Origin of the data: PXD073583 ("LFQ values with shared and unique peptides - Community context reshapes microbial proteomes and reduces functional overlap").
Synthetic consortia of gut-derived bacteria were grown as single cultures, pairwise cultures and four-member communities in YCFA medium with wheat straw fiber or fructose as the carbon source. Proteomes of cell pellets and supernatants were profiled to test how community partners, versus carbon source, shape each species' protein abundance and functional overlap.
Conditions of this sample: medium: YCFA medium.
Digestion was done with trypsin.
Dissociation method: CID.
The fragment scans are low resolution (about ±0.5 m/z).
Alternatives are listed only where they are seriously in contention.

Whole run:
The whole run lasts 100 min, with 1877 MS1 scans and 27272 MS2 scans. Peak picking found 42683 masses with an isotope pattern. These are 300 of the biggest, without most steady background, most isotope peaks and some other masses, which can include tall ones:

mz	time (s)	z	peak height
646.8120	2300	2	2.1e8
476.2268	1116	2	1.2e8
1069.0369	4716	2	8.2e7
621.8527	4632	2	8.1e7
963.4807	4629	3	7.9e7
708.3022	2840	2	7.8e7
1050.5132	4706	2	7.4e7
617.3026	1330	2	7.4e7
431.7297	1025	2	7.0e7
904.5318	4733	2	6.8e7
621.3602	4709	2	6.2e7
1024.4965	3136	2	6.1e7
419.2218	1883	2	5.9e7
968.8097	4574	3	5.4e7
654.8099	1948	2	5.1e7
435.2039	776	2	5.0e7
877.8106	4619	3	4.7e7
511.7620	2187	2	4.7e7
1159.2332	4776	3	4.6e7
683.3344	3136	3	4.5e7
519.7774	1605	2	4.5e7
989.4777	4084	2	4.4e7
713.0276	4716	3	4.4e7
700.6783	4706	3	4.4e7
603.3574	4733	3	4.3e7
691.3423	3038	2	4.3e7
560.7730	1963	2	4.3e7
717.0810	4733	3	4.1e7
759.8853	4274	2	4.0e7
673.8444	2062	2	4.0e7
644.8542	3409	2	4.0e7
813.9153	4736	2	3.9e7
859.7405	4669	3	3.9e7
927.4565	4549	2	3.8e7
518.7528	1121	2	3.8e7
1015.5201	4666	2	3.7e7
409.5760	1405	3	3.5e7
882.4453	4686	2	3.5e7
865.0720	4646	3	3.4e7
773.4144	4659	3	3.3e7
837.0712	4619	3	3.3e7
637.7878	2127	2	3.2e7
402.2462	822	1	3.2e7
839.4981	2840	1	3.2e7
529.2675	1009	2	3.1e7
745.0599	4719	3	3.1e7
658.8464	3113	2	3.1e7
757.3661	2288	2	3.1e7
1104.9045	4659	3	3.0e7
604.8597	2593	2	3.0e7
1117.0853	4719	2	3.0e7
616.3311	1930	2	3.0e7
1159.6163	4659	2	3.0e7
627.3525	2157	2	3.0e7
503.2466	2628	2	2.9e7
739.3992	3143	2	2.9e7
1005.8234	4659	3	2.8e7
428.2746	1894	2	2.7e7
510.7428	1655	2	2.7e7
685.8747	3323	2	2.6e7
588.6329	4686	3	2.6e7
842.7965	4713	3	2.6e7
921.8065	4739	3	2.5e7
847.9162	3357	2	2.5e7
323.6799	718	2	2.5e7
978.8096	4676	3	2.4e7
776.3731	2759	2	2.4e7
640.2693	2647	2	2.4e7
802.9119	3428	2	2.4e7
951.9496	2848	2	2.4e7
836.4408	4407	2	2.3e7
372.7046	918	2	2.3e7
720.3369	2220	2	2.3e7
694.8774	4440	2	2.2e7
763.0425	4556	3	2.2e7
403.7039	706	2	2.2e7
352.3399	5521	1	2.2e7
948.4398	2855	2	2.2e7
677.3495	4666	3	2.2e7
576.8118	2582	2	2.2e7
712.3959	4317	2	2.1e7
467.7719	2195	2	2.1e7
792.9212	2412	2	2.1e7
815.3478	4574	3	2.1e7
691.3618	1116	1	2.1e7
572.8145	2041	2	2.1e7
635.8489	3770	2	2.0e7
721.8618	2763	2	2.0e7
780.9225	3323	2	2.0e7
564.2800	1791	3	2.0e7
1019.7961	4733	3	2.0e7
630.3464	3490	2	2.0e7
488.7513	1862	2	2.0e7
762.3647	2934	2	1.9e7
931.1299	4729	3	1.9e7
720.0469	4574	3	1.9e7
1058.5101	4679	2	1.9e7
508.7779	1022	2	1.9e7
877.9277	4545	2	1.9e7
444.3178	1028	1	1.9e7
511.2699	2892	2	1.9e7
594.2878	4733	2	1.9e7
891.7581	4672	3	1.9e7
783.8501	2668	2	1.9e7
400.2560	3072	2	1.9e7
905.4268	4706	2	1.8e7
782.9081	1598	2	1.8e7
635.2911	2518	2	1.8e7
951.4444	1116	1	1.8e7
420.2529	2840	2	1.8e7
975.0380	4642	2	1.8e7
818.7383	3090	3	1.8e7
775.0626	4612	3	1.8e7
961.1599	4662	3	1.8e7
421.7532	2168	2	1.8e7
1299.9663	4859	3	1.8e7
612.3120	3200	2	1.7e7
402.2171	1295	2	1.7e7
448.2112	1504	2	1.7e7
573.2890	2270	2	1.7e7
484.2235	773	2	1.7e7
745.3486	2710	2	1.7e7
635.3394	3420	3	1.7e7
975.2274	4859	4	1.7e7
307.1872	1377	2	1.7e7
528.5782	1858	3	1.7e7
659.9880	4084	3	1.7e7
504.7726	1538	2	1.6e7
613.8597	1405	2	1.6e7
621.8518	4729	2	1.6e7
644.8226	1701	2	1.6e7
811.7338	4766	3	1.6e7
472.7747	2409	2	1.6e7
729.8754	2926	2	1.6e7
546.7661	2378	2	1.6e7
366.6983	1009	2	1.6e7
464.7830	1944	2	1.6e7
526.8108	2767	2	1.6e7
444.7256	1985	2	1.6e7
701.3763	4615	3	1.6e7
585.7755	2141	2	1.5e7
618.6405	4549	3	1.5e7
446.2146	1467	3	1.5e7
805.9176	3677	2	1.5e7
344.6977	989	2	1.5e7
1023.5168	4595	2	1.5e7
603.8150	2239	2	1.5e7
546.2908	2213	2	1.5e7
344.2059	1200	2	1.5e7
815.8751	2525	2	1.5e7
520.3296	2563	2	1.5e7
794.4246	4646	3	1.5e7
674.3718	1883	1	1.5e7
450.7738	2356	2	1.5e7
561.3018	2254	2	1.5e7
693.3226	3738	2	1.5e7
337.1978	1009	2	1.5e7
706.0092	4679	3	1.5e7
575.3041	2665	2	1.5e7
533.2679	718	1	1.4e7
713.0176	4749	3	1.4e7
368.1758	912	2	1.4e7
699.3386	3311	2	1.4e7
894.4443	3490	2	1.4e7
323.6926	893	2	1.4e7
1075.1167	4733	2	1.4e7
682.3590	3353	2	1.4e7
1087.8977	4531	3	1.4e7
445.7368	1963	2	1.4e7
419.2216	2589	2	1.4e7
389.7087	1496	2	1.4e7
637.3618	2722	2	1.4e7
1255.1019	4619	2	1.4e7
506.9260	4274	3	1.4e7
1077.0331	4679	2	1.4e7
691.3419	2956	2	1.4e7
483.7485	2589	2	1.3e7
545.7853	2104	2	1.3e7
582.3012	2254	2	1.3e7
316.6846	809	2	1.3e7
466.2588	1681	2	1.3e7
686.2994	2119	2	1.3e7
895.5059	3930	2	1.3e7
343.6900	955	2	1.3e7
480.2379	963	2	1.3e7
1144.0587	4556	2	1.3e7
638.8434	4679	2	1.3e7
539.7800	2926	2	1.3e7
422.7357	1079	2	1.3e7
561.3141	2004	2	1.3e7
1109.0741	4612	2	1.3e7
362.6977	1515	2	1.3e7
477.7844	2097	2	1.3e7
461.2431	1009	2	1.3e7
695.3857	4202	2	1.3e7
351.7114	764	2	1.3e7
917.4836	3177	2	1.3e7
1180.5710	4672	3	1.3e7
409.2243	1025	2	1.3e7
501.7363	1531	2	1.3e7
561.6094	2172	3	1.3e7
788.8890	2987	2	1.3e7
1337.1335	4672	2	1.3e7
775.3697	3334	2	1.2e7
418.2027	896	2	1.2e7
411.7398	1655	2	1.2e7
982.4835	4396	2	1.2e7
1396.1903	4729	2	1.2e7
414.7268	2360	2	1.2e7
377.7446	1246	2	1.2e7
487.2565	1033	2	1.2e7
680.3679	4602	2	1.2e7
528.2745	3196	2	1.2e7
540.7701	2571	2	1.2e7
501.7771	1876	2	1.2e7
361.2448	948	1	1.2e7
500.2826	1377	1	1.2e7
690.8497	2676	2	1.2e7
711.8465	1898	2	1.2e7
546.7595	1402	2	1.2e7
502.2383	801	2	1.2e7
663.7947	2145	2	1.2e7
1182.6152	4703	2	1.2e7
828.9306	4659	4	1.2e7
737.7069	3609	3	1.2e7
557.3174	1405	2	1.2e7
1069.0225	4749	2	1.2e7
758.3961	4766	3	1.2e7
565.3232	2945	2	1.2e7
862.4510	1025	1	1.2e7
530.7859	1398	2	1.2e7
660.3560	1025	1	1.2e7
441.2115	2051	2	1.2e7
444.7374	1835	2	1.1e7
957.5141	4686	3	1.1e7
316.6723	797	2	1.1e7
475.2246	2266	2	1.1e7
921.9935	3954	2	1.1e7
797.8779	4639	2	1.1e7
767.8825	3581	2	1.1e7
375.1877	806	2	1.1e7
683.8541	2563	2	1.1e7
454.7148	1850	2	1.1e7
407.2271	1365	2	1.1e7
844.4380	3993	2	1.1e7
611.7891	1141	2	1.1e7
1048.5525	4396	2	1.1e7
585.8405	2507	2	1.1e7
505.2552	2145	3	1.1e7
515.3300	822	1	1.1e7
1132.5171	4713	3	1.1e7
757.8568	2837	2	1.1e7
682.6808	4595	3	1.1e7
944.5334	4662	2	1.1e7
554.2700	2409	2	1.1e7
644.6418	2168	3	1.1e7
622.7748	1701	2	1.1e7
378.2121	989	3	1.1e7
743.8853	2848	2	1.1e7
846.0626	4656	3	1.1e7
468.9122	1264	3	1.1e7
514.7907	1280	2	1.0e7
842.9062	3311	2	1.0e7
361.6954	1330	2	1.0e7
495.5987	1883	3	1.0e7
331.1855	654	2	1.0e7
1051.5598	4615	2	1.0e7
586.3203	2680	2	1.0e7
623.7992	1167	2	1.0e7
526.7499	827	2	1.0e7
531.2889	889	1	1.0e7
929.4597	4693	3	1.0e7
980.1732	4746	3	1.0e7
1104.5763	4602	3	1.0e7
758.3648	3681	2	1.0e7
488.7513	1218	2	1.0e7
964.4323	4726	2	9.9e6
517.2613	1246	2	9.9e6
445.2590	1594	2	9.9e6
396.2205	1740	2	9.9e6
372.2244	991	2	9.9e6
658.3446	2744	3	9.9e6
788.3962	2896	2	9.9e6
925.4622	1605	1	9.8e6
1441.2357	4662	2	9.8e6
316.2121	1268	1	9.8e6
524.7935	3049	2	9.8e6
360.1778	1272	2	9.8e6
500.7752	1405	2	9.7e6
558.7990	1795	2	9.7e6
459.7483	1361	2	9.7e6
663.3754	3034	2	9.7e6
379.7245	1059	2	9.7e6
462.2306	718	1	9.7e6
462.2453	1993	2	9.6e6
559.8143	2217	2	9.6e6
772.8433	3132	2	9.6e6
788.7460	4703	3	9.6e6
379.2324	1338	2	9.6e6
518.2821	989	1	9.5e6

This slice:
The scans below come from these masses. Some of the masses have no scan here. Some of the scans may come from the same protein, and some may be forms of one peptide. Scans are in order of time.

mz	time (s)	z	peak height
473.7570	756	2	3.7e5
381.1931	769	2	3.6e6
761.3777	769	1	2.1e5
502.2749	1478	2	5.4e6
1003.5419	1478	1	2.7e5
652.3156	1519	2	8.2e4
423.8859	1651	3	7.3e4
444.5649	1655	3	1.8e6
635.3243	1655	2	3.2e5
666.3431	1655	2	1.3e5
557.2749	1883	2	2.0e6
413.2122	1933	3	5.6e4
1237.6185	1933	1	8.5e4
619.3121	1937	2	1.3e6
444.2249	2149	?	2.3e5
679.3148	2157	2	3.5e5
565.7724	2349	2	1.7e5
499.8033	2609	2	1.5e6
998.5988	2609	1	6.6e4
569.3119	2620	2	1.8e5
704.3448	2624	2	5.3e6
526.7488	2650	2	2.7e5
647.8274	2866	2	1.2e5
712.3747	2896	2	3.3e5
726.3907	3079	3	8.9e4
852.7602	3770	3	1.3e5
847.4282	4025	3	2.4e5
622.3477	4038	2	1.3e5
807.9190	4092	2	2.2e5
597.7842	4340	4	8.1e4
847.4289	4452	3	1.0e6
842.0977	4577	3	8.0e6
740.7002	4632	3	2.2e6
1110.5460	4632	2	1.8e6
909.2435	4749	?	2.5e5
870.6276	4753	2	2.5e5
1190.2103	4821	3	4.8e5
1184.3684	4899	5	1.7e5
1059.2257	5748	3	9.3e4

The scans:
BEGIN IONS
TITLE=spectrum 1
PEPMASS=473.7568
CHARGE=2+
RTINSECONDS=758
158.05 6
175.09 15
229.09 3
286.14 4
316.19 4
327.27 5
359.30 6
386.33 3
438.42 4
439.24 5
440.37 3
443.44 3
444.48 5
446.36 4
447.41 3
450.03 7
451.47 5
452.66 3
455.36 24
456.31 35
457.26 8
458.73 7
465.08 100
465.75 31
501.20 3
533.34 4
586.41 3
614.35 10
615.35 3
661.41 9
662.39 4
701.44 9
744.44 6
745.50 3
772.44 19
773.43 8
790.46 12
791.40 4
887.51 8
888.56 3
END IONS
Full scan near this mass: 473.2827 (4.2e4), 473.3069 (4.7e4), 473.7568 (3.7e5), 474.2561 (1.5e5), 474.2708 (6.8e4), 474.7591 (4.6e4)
Peak assignments: [(158.05, "y1-NH3"), (175.09, "y1"), (229.09, "y2-NH3"), (286.14, "b2"), (316.19, "y3-NH3"), (386.33, "a3"), (446.36, "y4"), (465.08, "precursor-H2O^2"), (501.20, "b4"), (533.34, "y5"), (586.41, "a5"), (614.35, "b5"), (615.35, "b5 M+1"), (661.41, "y6"), (662.39, "y6 M+1"), (701.44, "b6"), (744.44, "a7"), (772.44, "b7"), (790.46, "y7"), (791.40, "y7 M+1")]
First choice: REQSLSAR (0.99)

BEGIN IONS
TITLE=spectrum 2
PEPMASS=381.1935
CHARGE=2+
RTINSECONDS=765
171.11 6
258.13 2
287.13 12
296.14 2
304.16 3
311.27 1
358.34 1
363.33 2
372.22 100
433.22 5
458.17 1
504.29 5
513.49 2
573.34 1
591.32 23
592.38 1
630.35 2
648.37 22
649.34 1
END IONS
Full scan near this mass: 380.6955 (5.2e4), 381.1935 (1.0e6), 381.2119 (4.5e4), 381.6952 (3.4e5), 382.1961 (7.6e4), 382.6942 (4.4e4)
Peak assignments: [(171.11, "b2"), (258.13, "b3"), (287.13, "y2-NH3 or y5-H2O^2"), (304.16, "y2"), (372.22, "precursor-H2O^2"), (433.22, "y3"), (504.29, "y4"), (591.32, "y5"), (592.38, "y5 M+1"), (630.35, "y6-H2O"), (648.37, "y6"), (649.34, "y6 M+1")]
First choice: IGSAEER (0.99)

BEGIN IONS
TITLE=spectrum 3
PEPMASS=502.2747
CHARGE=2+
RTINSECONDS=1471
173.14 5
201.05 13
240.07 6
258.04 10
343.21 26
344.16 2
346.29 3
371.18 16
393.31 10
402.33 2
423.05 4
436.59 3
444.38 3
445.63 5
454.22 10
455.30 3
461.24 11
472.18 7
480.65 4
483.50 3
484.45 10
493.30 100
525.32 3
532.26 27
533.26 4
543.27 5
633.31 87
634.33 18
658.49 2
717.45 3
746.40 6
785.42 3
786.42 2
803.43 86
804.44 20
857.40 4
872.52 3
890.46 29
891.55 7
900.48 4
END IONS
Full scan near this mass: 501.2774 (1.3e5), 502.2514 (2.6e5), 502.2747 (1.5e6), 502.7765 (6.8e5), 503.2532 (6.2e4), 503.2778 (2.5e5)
Peak assignments: [(173.14, "a2"), (201.05, "b2"), (240.07, "b3-H2O"), (258.04, "b3"), (343.21, "a4"), (346.29, "y3"), (371.18, "b4"), (393.31, "y8-H2O^2"), (402.33, "y8^2"), (445.63, "y9^2"), (454.22, "b5-H2O"), (455.30, "b5-H2O M+1"), (461.24, "y4"), (472.18, "b5"), (493.30, "precursor-H2O^2"), (525.32, "b6-H2O"), (532.26, "y5"), (533.26, "y5 M+1"), (543.27, "b6"), (633.31, "y6"), (634.33, "y6 M+1"), (746.40, "y7"), (785.42, "y8-H2O"), (803.43, "y8"), (804.44, "y8 M+1"), (857.40, "b9"), (872.52, "y9-H2O"), (890.46, "y9"), (891.55, "y9 M+1")]
First choice: ISGLTADQAK (0.99)

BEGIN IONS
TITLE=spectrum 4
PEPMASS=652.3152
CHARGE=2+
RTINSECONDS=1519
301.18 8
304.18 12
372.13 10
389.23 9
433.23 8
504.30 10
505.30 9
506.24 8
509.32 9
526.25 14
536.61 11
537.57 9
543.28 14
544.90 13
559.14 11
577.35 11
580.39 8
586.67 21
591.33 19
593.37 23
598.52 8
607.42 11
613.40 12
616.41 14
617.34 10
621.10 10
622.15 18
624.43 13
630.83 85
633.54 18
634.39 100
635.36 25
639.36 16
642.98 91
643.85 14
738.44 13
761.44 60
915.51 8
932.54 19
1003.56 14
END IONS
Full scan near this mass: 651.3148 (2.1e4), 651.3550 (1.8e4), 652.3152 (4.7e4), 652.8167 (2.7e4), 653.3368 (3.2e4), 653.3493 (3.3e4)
Against scan 2, this peptide measures about 542.24 Da heavier. The peaks in common include that scan's y2, y3, y4 and y5.
Peak assignments: [(301.18, "b3"), (304.18, "y2"), (372.13, "b4"), (433.23, "y3"), (504.30, "y4"), (526.25, "b5-NH3"), (543.28, "b5"), (591.33, "y5"), (639.36, "b6-NH3"), (642.98, "precursor-H2O^2"), (761.44, "y7"), (915.51, "y8-NH3"), (932.54, "y8"), (1003.56, "y9")]
First choice: NDAAK[Carbamyl]IGSAEER (0.90)

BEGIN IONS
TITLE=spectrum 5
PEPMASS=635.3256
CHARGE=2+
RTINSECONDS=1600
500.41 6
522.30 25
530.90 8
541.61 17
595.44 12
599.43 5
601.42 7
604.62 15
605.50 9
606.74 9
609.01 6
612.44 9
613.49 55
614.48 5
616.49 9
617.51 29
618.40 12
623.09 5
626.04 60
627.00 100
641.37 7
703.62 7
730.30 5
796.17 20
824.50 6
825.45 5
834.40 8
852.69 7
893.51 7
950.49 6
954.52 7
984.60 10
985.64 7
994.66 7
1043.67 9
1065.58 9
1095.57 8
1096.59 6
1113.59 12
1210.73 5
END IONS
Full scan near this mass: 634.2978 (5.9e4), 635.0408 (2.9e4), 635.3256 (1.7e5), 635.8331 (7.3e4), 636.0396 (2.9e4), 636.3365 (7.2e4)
Peak assignments: [(500.41, "b4"), (522.30, "y4-H2O"), (601.42, "a5"), (612.44, "b5-NH3"), (626.04, "precursor-H2O^2"), (641.37, "y5"), (730.30, "b6"), (893.51, "b7"), (984.60, "y8"), (985.64, "y8 M+1"), (994.66, "b8"), (1095.57, "b9"), (1113.59, "y9")]
First choice: RETLETYTTR (0.99)

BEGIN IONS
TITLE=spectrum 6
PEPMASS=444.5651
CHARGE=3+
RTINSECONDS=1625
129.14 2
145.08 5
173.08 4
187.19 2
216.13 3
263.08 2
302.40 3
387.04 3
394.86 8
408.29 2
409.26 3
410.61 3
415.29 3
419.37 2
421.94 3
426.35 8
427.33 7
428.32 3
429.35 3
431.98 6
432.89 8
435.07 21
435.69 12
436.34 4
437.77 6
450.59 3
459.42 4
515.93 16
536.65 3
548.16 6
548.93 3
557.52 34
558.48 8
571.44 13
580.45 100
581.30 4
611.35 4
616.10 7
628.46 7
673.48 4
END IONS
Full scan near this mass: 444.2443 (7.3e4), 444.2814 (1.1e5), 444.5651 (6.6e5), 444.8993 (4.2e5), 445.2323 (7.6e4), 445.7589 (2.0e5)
Peak assignments: [(145.08, "a2"), (173.08, "b2"), (459.42, "y7^2"), (515.93, "y8^2"), (548.16, "y4"), (571.44, "y9-H2O^2"), (580.45, "y9^2")]
First choice: TAEIQKLDEER (0.99)

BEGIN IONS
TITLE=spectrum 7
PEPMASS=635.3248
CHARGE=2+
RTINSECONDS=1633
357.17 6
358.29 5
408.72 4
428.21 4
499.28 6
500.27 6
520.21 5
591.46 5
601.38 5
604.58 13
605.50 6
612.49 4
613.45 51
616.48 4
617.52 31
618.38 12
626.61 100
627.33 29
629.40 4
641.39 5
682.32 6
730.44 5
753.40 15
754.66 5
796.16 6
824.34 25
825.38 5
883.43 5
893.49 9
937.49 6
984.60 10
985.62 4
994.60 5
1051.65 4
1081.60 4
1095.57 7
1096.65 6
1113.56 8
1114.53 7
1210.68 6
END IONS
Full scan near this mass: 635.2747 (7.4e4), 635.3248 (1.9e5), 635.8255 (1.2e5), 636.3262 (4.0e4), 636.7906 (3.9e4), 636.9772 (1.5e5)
The same precursor as scan 5. Shared peaks include that scan's b4, b6, b7, b8, y5, y8 and y9.
Peak assignments: [(500.27, "b4"), (601.38, "a5"), (626.61, "precursor-H2O^2"), (629.40, "b5"), (641.39, "y5"), (730.44, "b6"), (753.40, "y6-NH3"), (883.43, "y7"), (893.49, "b7"), (984.60, "y8"), (985.62, "y8 M+1"), (994.60, "b8"), (1113.56, "y9"), (1114.53, "y9 M+1")]
First choice: RETLETYTTR (0.99)

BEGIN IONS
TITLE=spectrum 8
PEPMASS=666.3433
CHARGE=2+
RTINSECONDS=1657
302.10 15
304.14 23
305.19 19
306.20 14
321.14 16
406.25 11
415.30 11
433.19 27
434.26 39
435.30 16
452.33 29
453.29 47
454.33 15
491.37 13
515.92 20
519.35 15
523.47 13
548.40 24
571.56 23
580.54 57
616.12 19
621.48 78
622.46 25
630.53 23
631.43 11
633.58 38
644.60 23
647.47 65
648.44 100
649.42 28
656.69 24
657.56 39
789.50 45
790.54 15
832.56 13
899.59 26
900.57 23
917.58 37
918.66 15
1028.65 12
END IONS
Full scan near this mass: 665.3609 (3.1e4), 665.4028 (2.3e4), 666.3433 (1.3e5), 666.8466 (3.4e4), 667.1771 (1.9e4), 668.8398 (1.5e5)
The same neutral mass as scan 6, in a different charge state. Recurring here: scan 6's y4, y8^2 and y9^2.
Peak assignments: [(302.10, "b3"), (304.14, "y2"), (415.30, "b4"), (433.19, "y3"), (515.92, "y8^2"), (548.40, "y4"), (580.54, "y9^2"), (616.12, "y10^2"), (657.56, "precursor-H2O^2"), (789.50, "y6"), (790.54, "y6 M+1"), (899.59, "b8"), (917.58, "y7"), (918.66, "y7 M+1"), (1028.65, "b9")]
First choice: TAEIQKLDEER (0.99)

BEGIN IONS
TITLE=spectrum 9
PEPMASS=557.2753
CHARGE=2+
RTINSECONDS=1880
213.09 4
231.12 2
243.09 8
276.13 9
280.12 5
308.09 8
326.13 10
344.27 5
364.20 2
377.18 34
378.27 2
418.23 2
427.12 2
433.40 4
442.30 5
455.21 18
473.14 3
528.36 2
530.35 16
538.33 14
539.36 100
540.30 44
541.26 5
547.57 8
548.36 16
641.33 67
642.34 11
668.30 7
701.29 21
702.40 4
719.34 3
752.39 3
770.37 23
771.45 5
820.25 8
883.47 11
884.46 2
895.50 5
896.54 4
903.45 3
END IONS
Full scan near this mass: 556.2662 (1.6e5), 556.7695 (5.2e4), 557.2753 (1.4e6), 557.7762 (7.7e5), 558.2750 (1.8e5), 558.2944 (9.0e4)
Compared with scan 7, this peptide measures about 156.10 Da lighter. Shared peaks include that scan's y5 and y7. Shifted by that mass: that scan's b4 to 344.27 (b3 here), b5 to 473.14 (b4 here).
Peak assignments: [(213.09, "b2-H2O"), (231.12, "b2"), (276.13, "y2"), (326.13, "b3-H2O"), (344.27, "b3"), (377.18, "y3"), (378.27, "y3 M+1"), (442.30, "y7^2"), (455.21, "b4-H2O"), (473.14, "b4"), (540.30, "y4"), (541.26, "y4 M+1"), (548.36, "precursor-H2O^2"), (641.33, "y5"), (642.34, "y5 M+1"), (719.34, "b6-H2O"), (752.39, "y6-H2O"), (770.37, "y6"), (771.45, "y6 M+1"), (883.47, "y7"), (884.46, "y7 M+1")]
First choice: ETLETYTTR (0.99)

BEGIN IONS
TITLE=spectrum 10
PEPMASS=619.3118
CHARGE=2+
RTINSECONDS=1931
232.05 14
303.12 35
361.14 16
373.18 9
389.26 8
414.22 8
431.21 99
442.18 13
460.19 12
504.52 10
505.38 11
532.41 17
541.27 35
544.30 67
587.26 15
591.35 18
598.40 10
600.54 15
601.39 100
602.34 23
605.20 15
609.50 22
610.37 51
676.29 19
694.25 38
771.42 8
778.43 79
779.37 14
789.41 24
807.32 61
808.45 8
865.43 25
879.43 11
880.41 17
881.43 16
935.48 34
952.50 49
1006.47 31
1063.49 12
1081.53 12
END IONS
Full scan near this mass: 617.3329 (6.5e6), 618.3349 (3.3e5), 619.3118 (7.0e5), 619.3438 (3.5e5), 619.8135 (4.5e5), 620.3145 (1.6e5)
Peak assignments: [(232.05, "y2"), (303.12, "y3"), (373.18, "b4"), (414.22, "y4-NH3"), (431.21, "y4"), (442.18, "b5-H2O"), (460.19, "b5"), (541.27, "y10^2"), (544.30, "y5"), (598.40, "y6-NH3"), (605.20, "b6-H2O"), (610.37, "precursor-H2O^2"), (676.29, "b7-H2O"), (694.25, "b7"), (778.43, "y7"), (779.37, "y7 M+1"), (789.41, "b8-H2O"), (807.32, "b8"), (808.45, "b8 M+1"), (865.43, "y8"), (935.48, "b9"), (952.50, "y9"), (1006.47, "b10"), (1063.49, "b11"), (1081.53, "y10")]
First choice: GVESSYAIQAGR (0.99)

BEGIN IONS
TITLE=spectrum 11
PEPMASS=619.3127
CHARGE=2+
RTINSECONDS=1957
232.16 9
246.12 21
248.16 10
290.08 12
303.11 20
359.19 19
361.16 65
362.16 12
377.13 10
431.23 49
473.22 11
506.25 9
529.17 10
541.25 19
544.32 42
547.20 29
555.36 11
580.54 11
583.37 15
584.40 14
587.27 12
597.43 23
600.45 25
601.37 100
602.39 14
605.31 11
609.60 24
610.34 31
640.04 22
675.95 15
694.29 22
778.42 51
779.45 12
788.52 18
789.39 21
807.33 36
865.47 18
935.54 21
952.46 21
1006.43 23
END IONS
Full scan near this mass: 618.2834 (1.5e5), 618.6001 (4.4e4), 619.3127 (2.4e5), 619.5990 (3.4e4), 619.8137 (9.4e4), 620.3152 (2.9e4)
The same precursor as scan 10 and at about the same time. Recurring here: scan 10's y2, y3, y4, y5, y7, y8, y9 and y10^2.
Peak assignments: [(232.16, "y2"), (303.11, "y3"), (431.23, "y4"), (541.25, "y10^2"), (544.32, "y5"), (605.31, "b6-H2O"), (610.34, "precursor-H2O^2"), (694.29, "b7"), (778.42, "y7"), (779.45, "y7 M+1"), (789.39, "b8-H2O"), (807.33, "b8"), (865.47, "y8"), (935.54, "b9 or y9-NH3"), (952.46, "y9"), (1006.43, "b10")]
First choice: GVESSYAIQAGR (0.99)

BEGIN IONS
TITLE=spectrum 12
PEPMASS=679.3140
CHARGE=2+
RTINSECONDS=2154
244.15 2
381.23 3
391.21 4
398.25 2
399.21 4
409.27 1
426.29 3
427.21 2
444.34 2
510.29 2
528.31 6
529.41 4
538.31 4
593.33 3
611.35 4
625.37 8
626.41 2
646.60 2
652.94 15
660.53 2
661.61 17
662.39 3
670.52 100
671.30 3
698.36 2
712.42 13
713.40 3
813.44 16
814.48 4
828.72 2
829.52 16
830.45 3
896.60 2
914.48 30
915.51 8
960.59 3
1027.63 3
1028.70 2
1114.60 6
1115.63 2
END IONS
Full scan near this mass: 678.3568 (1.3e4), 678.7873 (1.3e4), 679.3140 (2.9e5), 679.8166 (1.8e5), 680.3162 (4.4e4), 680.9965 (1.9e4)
Peak assignments: [(244.15, "b2"), (391.21, "y3"), (398.25, "y7-H2O^2"), (426.29, "b4-H2O"), (444.34, "b4"), (528.31, "b5-NH3"), (538.31, "y4"), (625.37, "y5"), (626.41, "y5 M+1"), (670.52, "precursor-H2O^2"), (712.42, "y6"), (713.40, "y6 M+1"), (813.44, "y7"), (814.48, "y7 M+1"), (914.48, "y8"), (915.51, "y8 M+1"), (1027.63, "y9"), (1028.70, "y9 M+1"), (1114.60, "y10"), (1115.63, "y10 M+1")]
First choice: QDSITTSSFSER (0.99)

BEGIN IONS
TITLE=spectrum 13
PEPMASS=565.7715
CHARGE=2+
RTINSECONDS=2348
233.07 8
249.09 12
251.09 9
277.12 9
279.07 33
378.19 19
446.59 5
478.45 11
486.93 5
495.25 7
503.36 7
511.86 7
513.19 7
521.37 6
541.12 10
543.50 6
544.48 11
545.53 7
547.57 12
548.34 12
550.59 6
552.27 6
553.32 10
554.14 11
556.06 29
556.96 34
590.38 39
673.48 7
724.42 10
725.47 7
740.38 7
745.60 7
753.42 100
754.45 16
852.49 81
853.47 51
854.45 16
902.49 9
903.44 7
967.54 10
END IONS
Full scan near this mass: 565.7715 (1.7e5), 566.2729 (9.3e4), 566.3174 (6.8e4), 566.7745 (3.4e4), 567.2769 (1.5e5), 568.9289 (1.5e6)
Peak assignments: [(251.09, "a2"), (279.07, "b2"), (378.19, "b3"), (503.36, "y4"), (513.19, "a4"), (556.96, "precursor-H2O^2"), (590.38, "y5"), (724.42, "b6-H2O"), (753.42, "y6"), (754.45, "y6 M+1"), (852.49, "y7"), (853.47, "y7 M+1"), (967.54, "y8")]
First choice: YDVYSNIEK (0.99)

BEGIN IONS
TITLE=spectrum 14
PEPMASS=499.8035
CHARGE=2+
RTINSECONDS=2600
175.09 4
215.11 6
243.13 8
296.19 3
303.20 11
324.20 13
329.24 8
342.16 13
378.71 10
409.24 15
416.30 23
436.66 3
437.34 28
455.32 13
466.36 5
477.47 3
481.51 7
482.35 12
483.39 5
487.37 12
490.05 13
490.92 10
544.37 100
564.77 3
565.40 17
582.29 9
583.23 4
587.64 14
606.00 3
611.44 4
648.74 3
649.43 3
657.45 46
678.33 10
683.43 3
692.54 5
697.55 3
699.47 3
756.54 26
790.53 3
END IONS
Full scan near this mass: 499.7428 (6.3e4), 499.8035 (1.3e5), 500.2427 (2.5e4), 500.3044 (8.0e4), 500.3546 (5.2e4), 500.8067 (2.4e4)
Peak assignments: [(175.09, "y1"), (215.11, "a2"), (243.13, "b2"), (303.20, "y2"), (324.20, "b3-H2O"), (329.24, "y6^2"), (342.16, "b3"), (378.71, "y7^2"), (416.30, "y3"), (437.34, "b4-H2O"), (455.32, "b4"), (487.37, "y4"), (544.37, "y5"), (565.40, "b6-H2O"), (657.45, "y6"), (756.54, "y7")]
First choice: EIVIGAIQR (0.99)

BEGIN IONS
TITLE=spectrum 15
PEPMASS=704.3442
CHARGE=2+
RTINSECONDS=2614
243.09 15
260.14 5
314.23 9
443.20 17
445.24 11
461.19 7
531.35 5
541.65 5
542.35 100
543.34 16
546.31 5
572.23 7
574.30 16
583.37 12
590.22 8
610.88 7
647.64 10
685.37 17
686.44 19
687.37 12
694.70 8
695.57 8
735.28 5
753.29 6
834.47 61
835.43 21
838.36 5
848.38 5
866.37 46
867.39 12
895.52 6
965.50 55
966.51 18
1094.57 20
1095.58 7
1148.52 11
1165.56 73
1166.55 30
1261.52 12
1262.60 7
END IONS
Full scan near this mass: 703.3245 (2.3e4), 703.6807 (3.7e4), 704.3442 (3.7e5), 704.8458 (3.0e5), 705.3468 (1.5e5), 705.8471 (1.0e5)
Peak assignments: [(243.09, "b2"), (260.14, "y2"), (314.23, "b3"), (443.20, "b4"), (445.24, "y4"), (542.35, "y5"), (543.34, "y5 M+1"), (546.31, "a5"), (574.30, "b5"), (583.37, "y10^2"), (685.37, "b6-H2O"), (695.57, "precursor-H2O^2"), (834.47, "y7"), (835.43, "y7 M+1"), (838.36, "a7"), (848.38, "b7-H2O"), (866.37, "b7"), (867.39, "b7 M+1"), (965.50, "y8"), (966.51, "y8 M+1"), (1094.57, "y9"), (1095.58, "y9 M+1"), (1148.52, "b10"), (1165.56, "y10"), (1166.55, "y10 M+1"), (1261.52, "b11"), (1262.60, "b11 M+1")]
First choice: IEAEMEYPGQIK (0.99)

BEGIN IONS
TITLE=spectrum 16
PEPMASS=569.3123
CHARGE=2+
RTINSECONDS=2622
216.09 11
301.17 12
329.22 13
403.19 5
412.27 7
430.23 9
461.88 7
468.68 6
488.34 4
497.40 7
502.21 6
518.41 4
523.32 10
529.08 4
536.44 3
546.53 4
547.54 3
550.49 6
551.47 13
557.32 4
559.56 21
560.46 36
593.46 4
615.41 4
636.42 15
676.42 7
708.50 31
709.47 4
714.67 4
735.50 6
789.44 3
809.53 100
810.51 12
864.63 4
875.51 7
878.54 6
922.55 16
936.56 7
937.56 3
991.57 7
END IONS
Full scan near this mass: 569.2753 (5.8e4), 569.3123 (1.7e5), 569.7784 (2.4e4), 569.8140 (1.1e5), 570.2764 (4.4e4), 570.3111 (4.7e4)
Peak assignments: [(216.09, "b3"), (301.17, "a4"), (329.22, "b4"), (412.27, "b5-H2O"), (430.23, "b5"), (461.88, "y8^2"), (497.40, "y9^2"), (518.41, "y4-H2O"), (536.44, "y4"), (560.46, "precursor-H2O^2"), (593.46, "y5"), (708.50, "y6"), (709.47, "y6 M+1"), (809.53, "y7"), (810.51, "y7 M+1"), (878.54, "b9"), (922.55, "y8"), (991.57, "b10")]
First choice: SGAITN[Deamidated]GYIIK (0.98)

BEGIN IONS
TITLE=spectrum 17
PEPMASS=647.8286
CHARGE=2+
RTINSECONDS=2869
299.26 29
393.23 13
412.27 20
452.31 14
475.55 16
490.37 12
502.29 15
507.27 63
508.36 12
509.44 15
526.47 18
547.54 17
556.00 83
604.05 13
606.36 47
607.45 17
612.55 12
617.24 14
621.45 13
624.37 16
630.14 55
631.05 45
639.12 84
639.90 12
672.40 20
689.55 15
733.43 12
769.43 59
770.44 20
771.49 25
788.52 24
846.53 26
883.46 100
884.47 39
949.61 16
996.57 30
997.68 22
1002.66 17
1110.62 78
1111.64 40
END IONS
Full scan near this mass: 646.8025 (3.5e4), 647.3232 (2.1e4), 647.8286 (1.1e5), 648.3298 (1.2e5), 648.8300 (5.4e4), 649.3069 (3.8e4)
Peak assignments: [(299.26, "b3"), (393.23, "y3"), (412.27, "b4"), (507.27, "y4"), (509.44, "b5-NH3"), (526.47, "b5"), (556.00, "y9^2"), (606.36, "y5"), (607.45, "y5 M+1"), (612.55, "y10^2"), (639.12, "precursor-H2O^2"), (672.40, "b6-NH3"), (689.55, "b6"), (769.43, "y6"), (771.49, "b7-NH3"), (788.52, "b7"), (883.46, "y7"), (884.47, "y7 M+1"), (996.57, "y8"), (997.68, "y8 M+1"), (1110.62, "y9"), (1111.64, "y9 M+1")]
First choice: AINLNYVNMDK (0.99)

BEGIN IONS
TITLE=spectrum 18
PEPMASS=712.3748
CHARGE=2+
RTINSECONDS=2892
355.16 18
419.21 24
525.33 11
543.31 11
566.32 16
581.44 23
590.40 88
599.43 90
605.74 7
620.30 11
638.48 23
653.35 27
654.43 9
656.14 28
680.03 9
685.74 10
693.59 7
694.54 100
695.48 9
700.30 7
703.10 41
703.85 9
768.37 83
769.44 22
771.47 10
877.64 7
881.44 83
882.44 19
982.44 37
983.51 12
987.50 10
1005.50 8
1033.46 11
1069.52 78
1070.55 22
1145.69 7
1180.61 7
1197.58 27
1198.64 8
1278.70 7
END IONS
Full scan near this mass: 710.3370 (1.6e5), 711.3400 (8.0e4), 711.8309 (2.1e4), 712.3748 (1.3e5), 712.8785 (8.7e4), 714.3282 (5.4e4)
Peak assignments: [(355.16, "b3"), (419.21, "y4"), (525.33, "b5-H2O"), (543.31, "b5"), (566.32, "y5"), (590.40, "y11-H2O^2"), (599.43, "y11^2"), (638.48, "b6-H2O"), (653.35, "y6"), (654.43, "y6 M+1"), (656.14, "y12^2"), (703.10, "precursor-H2O^2"), (768.37, "y7"), (769.44, "y7 M+1"), (771.47, "b7"), (881.44, "y8"), (882.44, "y8 M+1"), (982.44, "y9"), (983.51, "y9 M+1"), (987.50, "b9-H2O"), (1005.50, "b9"), (1069.52, "y10"), (1070.55, "y10 M+1"), (1145.69, "b11-H2O"), (1180.61, "y11-NH3"), (1197.58, "y11"), (1198.64, "y11 M+1")]
First choice: LLQSTIDSFSANK (0.99)

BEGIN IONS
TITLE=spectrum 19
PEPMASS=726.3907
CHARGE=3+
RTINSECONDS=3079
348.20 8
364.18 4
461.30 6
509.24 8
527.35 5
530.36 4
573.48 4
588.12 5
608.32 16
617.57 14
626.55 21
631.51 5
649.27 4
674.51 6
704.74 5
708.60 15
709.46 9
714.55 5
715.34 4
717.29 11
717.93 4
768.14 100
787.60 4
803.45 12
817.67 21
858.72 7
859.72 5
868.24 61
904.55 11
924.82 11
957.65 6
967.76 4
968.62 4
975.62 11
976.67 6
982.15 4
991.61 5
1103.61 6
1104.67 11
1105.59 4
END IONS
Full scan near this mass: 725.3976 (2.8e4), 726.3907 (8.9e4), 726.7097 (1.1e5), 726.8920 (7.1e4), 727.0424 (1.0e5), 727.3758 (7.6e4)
Peak assignments: none made
First choice: unidentified

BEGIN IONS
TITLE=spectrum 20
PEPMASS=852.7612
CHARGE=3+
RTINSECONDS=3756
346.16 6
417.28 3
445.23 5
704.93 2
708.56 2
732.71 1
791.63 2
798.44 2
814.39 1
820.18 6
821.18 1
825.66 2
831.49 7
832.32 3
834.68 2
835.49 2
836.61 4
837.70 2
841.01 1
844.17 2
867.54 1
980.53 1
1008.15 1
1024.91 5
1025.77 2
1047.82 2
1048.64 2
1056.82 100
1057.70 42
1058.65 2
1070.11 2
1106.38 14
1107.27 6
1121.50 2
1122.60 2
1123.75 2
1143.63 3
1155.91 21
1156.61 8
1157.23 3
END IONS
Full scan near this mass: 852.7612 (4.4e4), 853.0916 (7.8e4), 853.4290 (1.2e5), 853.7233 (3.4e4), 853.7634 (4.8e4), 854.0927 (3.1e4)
Peak assignments: [(346.16, "b3"), (417.28, "a4"), (445.23, "b4"), (704.93, "y19^3"), (1056.82, "y19^2"), (1106.38, "y20^2"), (1155.91, "y21^2")]
First choice: VM[Oxidation]VVPDQVTDADM[Oxidation]VILAHDISQK (0.90)

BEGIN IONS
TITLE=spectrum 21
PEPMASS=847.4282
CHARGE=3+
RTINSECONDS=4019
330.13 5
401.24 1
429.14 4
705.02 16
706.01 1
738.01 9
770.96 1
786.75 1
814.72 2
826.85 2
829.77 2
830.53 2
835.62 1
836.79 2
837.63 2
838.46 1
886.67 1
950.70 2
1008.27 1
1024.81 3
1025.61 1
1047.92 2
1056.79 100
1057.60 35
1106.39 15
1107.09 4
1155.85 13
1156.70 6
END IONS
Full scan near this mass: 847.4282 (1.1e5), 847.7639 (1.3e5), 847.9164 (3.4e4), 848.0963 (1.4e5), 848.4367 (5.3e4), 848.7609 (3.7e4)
Compared with scan 20, this peptide measures about 16.00 Da lighter. The peaks in common include that scan's y19^2, y19^3, y20^2 and y21^2. Moved by the same mass: scan 20's b3 to 330.13, b4 to 429.14.
Peak assignments: [(330.13, "b3"), (429.14, "b4"), (705.02, "y19^3"), (738.01, "y20^3"), (1056.79, "y19^2"), (1106.39, "y20^2"), (1155.85, "y21^2")]
First choice: VMVVPDQVTDADM[Oxidation]VILAHDISQK (0.90)

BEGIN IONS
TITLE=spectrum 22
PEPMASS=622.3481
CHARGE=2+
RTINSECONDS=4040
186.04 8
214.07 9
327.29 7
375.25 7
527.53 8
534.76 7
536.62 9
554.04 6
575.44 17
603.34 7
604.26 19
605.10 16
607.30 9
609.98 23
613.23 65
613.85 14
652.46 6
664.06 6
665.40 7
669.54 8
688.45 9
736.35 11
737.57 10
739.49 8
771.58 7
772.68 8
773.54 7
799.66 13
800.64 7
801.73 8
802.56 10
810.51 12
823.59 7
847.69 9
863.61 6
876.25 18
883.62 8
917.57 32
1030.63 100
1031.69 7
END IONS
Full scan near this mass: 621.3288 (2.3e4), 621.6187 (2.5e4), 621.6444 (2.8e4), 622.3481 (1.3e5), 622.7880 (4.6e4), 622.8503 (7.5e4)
Peak assignments: [(214.07, "b2"), (327.29, "b3"), (375.25, "y3"), (575.44, "y5"), (613.23, "precursor-H2O^2"), (652.46, "b6-NH3"), (669.54, "b6"), (688.45, "y6"), (739.49, "b7-NH3"), (802.56, "y7"), (917.57, "y8"), (1030.63, "y9"), (1031.69, "y9 M+1")]
First choice: NVLDNISLDIK (0.85); NVLNDIDLSIK (0.10)

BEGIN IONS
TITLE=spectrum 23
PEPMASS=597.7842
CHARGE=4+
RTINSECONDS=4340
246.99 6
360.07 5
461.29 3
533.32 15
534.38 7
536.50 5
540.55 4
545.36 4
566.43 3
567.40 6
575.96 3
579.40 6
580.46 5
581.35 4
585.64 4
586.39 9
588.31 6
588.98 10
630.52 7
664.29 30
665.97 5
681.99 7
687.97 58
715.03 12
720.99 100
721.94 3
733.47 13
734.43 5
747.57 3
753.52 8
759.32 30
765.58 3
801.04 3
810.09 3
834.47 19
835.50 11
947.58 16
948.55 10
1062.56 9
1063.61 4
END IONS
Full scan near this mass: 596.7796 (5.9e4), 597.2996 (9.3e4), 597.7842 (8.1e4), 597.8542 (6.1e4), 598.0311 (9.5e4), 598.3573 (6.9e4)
Peak assignments: none made
First choice: no peptide assigned

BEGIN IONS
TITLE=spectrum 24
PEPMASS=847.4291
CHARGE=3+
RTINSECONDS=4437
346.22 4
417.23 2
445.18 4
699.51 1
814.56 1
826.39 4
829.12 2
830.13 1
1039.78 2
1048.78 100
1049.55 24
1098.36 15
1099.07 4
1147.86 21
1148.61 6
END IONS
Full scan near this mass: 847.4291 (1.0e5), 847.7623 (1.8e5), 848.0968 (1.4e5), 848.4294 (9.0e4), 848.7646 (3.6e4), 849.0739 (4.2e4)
Compared with scan 20, the neutral mass is about 16.00 Da lighter. Shared peaks include that scan's b3 and b4. Shifted by that mass, divided by the ion's charge: that scan's y19^2 to 1048.78, y20^2 to 1098.36, y21^2 to 1147.86.
Peak assignments: [(346.22, "b3"), (417.23, "a4"), (445.18, "b4"), (829.12, "y15^2"), (1048.78, "y19^2"), (1098.36, "y20^2"), (1147.86, "y21^2")]
First choice: VM[Oxidation]VVPDQVTDADMVILAHDISQK (0.60); none of these (0.40)

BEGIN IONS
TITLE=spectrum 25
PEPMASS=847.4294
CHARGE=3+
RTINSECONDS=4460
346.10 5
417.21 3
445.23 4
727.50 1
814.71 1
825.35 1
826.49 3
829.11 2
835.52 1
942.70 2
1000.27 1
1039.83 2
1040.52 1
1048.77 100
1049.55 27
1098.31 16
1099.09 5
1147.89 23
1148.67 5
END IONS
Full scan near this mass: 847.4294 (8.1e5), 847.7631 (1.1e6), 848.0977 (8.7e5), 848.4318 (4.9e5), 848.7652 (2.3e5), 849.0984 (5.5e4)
Against scan 20, this peptide measures about 16.00 Da lighter. The peaks in common include scan 20's b3 and b4. Moved by the same mass, divided by the ion's charge: scan 20's y19^2 to 1048.77, y20^2 to 1098.31, y21^2 to 1147.89.
Peak assignments: [(346.10, "b3"), (417.21, "a4"), (445.23, "b4"), (1048.77, "y19^2"), (1098.31, "y20^2"), (1147.89, "y21^2")]
First choice: VM[Oxidation]VVPDQVTDADMVILAHDISQK (0.90)

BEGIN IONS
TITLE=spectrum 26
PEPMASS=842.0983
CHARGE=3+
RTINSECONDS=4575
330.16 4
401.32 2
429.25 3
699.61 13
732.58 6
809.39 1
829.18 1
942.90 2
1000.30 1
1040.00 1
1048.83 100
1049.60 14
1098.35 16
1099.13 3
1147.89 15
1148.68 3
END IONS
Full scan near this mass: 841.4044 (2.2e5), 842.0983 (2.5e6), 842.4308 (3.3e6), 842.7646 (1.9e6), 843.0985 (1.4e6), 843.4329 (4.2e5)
Against scan 21, the neutral mass is about 15.99 Da lighter. The peaks in common include that scan's b3 and b4. Shifted by that mass, divided by the ion's charge: scan 21's y19^2 to 1048.83, y19^3 to 699.61, y20^2 to 1098.35, y20^3 to 732.58, y21^2 to 1147.89.
Peak assignments: [(330.16, "b3"), (429.25, "b4"), (699.61, "y19^3"), (732.58, "y20^3"), (1048.83, "y19^2"), (1098.35, "y20^2"), (1147.89, "y21^2")]
First choice: VMVVPDQVTDADMVILAHDISQK (0.90)

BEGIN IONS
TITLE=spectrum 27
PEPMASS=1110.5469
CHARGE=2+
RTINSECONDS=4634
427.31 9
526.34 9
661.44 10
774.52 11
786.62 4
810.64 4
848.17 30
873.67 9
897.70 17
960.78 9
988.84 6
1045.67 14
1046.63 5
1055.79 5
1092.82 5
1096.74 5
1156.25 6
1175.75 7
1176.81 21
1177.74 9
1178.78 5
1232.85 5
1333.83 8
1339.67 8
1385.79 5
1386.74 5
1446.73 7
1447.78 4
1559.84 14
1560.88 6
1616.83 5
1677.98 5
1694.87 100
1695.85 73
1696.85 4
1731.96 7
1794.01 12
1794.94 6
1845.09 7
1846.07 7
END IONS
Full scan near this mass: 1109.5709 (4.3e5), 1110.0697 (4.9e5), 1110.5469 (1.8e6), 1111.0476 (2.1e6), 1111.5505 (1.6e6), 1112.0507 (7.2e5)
Peak assignments: [(427.31, "b4"), (526.34, "b5"), (661.44, "y6"), (774.52, "y7"), (848.17, "y15^2"), (873.67, "y8"), (897.70, "y16^2"), (988.84, "y9"), (1045.67, "y10"), (1046.63, "y10 M+1"), (1175.75, "b10"), (1176.81, "y11"), (1177.74, "y11 M+1"), (1232.85, "b11"), (1339.67, "y12"), (1446.73, "b13"), (1447.78, "b13 M+1"), (1559.84, "b14"), (1560.88, "b14 M+1"), (1616.83, "b15"), (1677.98, "y15-NH3"), (1694.87, "y15"), (1695.85, "y15 M+1"), (1731.96, "b16"), (1794.01, "y16"), (1794.94, "y16 M+1"), (1845.09, "b17"), (1846.07, "b17 M+1")]
First choice: VEVVVPEEYMGDVIGDLNSR (0.99)

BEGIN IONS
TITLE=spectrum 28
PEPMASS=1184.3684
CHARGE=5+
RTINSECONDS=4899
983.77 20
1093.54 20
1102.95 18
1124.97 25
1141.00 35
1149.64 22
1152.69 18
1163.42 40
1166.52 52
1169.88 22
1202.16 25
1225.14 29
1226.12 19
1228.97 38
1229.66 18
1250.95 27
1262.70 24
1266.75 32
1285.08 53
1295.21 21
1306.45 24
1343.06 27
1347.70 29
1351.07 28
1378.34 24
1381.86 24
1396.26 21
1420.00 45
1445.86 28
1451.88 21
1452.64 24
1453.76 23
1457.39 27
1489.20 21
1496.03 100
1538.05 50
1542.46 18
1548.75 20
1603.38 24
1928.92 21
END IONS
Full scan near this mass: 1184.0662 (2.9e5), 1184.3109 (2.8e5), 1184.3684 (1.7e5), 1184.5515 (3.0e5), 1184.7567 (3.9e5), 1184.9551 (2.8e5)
Peak assignments: none made
First choice: no reliable match

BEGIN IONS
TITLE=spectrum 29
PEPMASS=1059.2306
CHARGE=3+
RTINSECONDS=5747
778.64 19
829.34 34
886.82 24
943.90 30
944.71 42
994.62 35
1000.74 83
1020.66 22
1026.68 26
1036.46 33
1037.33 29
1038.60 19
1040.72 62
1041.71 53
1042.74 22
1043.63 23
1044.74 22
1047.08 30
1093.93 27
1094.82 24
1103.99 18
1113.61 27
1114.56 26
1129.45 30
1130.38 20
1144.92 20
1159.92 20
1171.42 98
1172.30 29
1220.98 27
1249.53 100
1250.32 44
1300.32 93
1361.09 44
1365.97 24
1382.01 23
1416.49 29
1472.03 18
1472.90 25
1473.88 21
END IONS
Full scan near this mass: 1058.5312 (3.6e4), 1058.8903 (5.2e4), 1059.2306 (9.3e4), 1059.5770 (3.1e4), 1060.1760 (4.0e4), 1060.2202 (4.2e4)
Peak assignments: [(778.64, "y14^2"), (829.34, "y15^2"), (886.82, "y16^2"), (943.90, "y17^2"), (1000.74, "y18^2"), (1043.63, "y9-NH3 or b10-H2O"), (1113.61, "y20^2"), (1171.42, "y21^2"), (1220.98, "y22^2"), (1249.53, "y23^2"), (1365.97, "b26^2")]
First choice: TLETMTGVDLIIDDTPEAVVISGFDPIRR isolated at M+2 (0.90)

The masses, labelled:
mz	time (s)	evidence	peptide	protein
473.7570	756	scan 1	REQSLSAR	rny
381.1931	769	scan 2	IGSAEER	rny
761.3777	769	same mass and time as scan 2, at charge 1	IGSAEER	rny
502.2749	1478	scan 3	ISGLTADQAK	rny
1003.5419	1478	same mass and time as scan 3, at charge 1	ISGLTADQAK	rny
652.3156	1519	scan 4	NDAAK[Carbamyl]IGSAEER	rny
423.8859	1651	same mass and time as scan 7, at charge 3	RETLETYTTR	rny
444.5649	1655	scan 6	TAEIQKLDEER	rny
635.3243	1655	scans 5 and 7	RETLETYTTR	rny
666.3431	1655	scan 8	TAEIQKLDEER	rny
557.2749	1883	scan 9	ETLETYTTR	rny
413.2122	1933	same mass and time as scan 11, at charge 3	GVESSYAIQAGR	rny
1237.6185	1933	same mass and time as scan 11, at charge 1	GVESSYAIQAGR	rny
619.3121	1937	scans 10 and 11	GVESSYAIQAGR	rny
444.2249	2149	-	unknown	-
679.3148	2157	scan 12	QDSITTSSFSER	Exopolysaccharide biosynthesis protein EpsI, predicted pyruvyl transferase (A0A1M6ERG2)
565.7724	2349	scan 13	YDVYSNIEK	Exopolysaccharide biosynthesis protein EpsI, predicted pyruvyl transferase (A0A1M6ERG2)
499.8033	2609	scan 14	EIVIGAIQR	rny
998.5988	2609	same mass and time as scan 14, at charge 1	EIVIGAIQR	rny
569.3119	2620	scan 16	SGAITN[Deamidated]GYIIK	Exopolysaccharide biosynthesis protein EpsI, predicted pyruvyl transferase (A0A1M6ERG2)
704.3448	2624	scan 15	IEAEMEYPGQIK	rny
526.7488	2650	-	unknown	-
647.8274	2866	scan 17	AINLNYVNMDK	Exopolysaccharide biosynthesis protein EpsI, predicted pyruvyl transferase (A0A1M6ERG2)
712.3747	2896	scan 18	LLQSTIDSFSANK	Exopolysaccharide biosynthesis protein EpsI, predicted pyruvyl transferase (A0A1M6ERG2)
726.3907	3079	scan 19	unknown	-
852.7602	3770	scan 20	VM[Oxidation]VVPDQVTDADM[Oxidation]VILAHDISQK	rny
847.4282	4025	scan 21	VMVVPDQVTDADM[Oxidation]VILAHDISQK	rny
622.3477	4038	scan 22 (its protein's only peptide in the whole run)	NVLDNISLDIK	Energy-coupling factor transport system ATP-binding protein (A0A1M5PQM3) (rests on one peptide)
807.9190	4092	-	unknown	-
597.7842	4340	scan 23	unknown	-
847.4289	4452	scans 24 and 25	VM[Oxidation]VVPDQVTDADMVILAHDISQK	rny
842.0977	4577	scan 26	VMVVPDQVTDADMVILAHDISQK	rny
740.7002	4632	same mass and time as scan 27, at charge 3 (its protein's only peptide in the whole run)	VEVVVPEEYMGDVIGDLNSR	fusA (rests on one peptide)
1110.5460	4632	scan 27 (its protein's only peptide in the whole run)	VEVVVPEEYMGDVIGDLNSR	fusA (rests on one peptide)
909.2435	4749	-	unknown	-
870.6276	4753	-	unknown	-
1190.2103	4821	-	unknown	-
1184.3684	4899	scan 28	unknown	-
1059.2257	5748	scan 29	TLETMTGVDLIIDDTPEAVVISGFDPIRR isolated at M+2	rny

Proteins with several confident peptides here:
- Scans 1, 2, 3, 4, 5, 6, 7, 8, 9, 10, 11, 14, 15, 20, 21, 25, 26 and 29: 12 peptides of Ribonuclease Y (rny, A0A1M5SRB0, Butyrivibrio fibrisolvens). These scans cover residues 34-45, 114-121, 129-139, 146-155, 191-199, 234-262, 434-443, 456-467 and 471-505 of its 519 residues. Scan 24 may belong here too.
- Scans 12, 13, 16, 17 and 18: 5 peptides of Exopolysaccharide biosynthesis protein EpsI, predicted pyruvyl transferase (SAMN02745229_03771, A0A1M6ERG2, Butyrivibrio fibrisolvens). These scans cover residues 121-129, 211-222, 476-488, 556-566 and 656-666 of its 688 residues.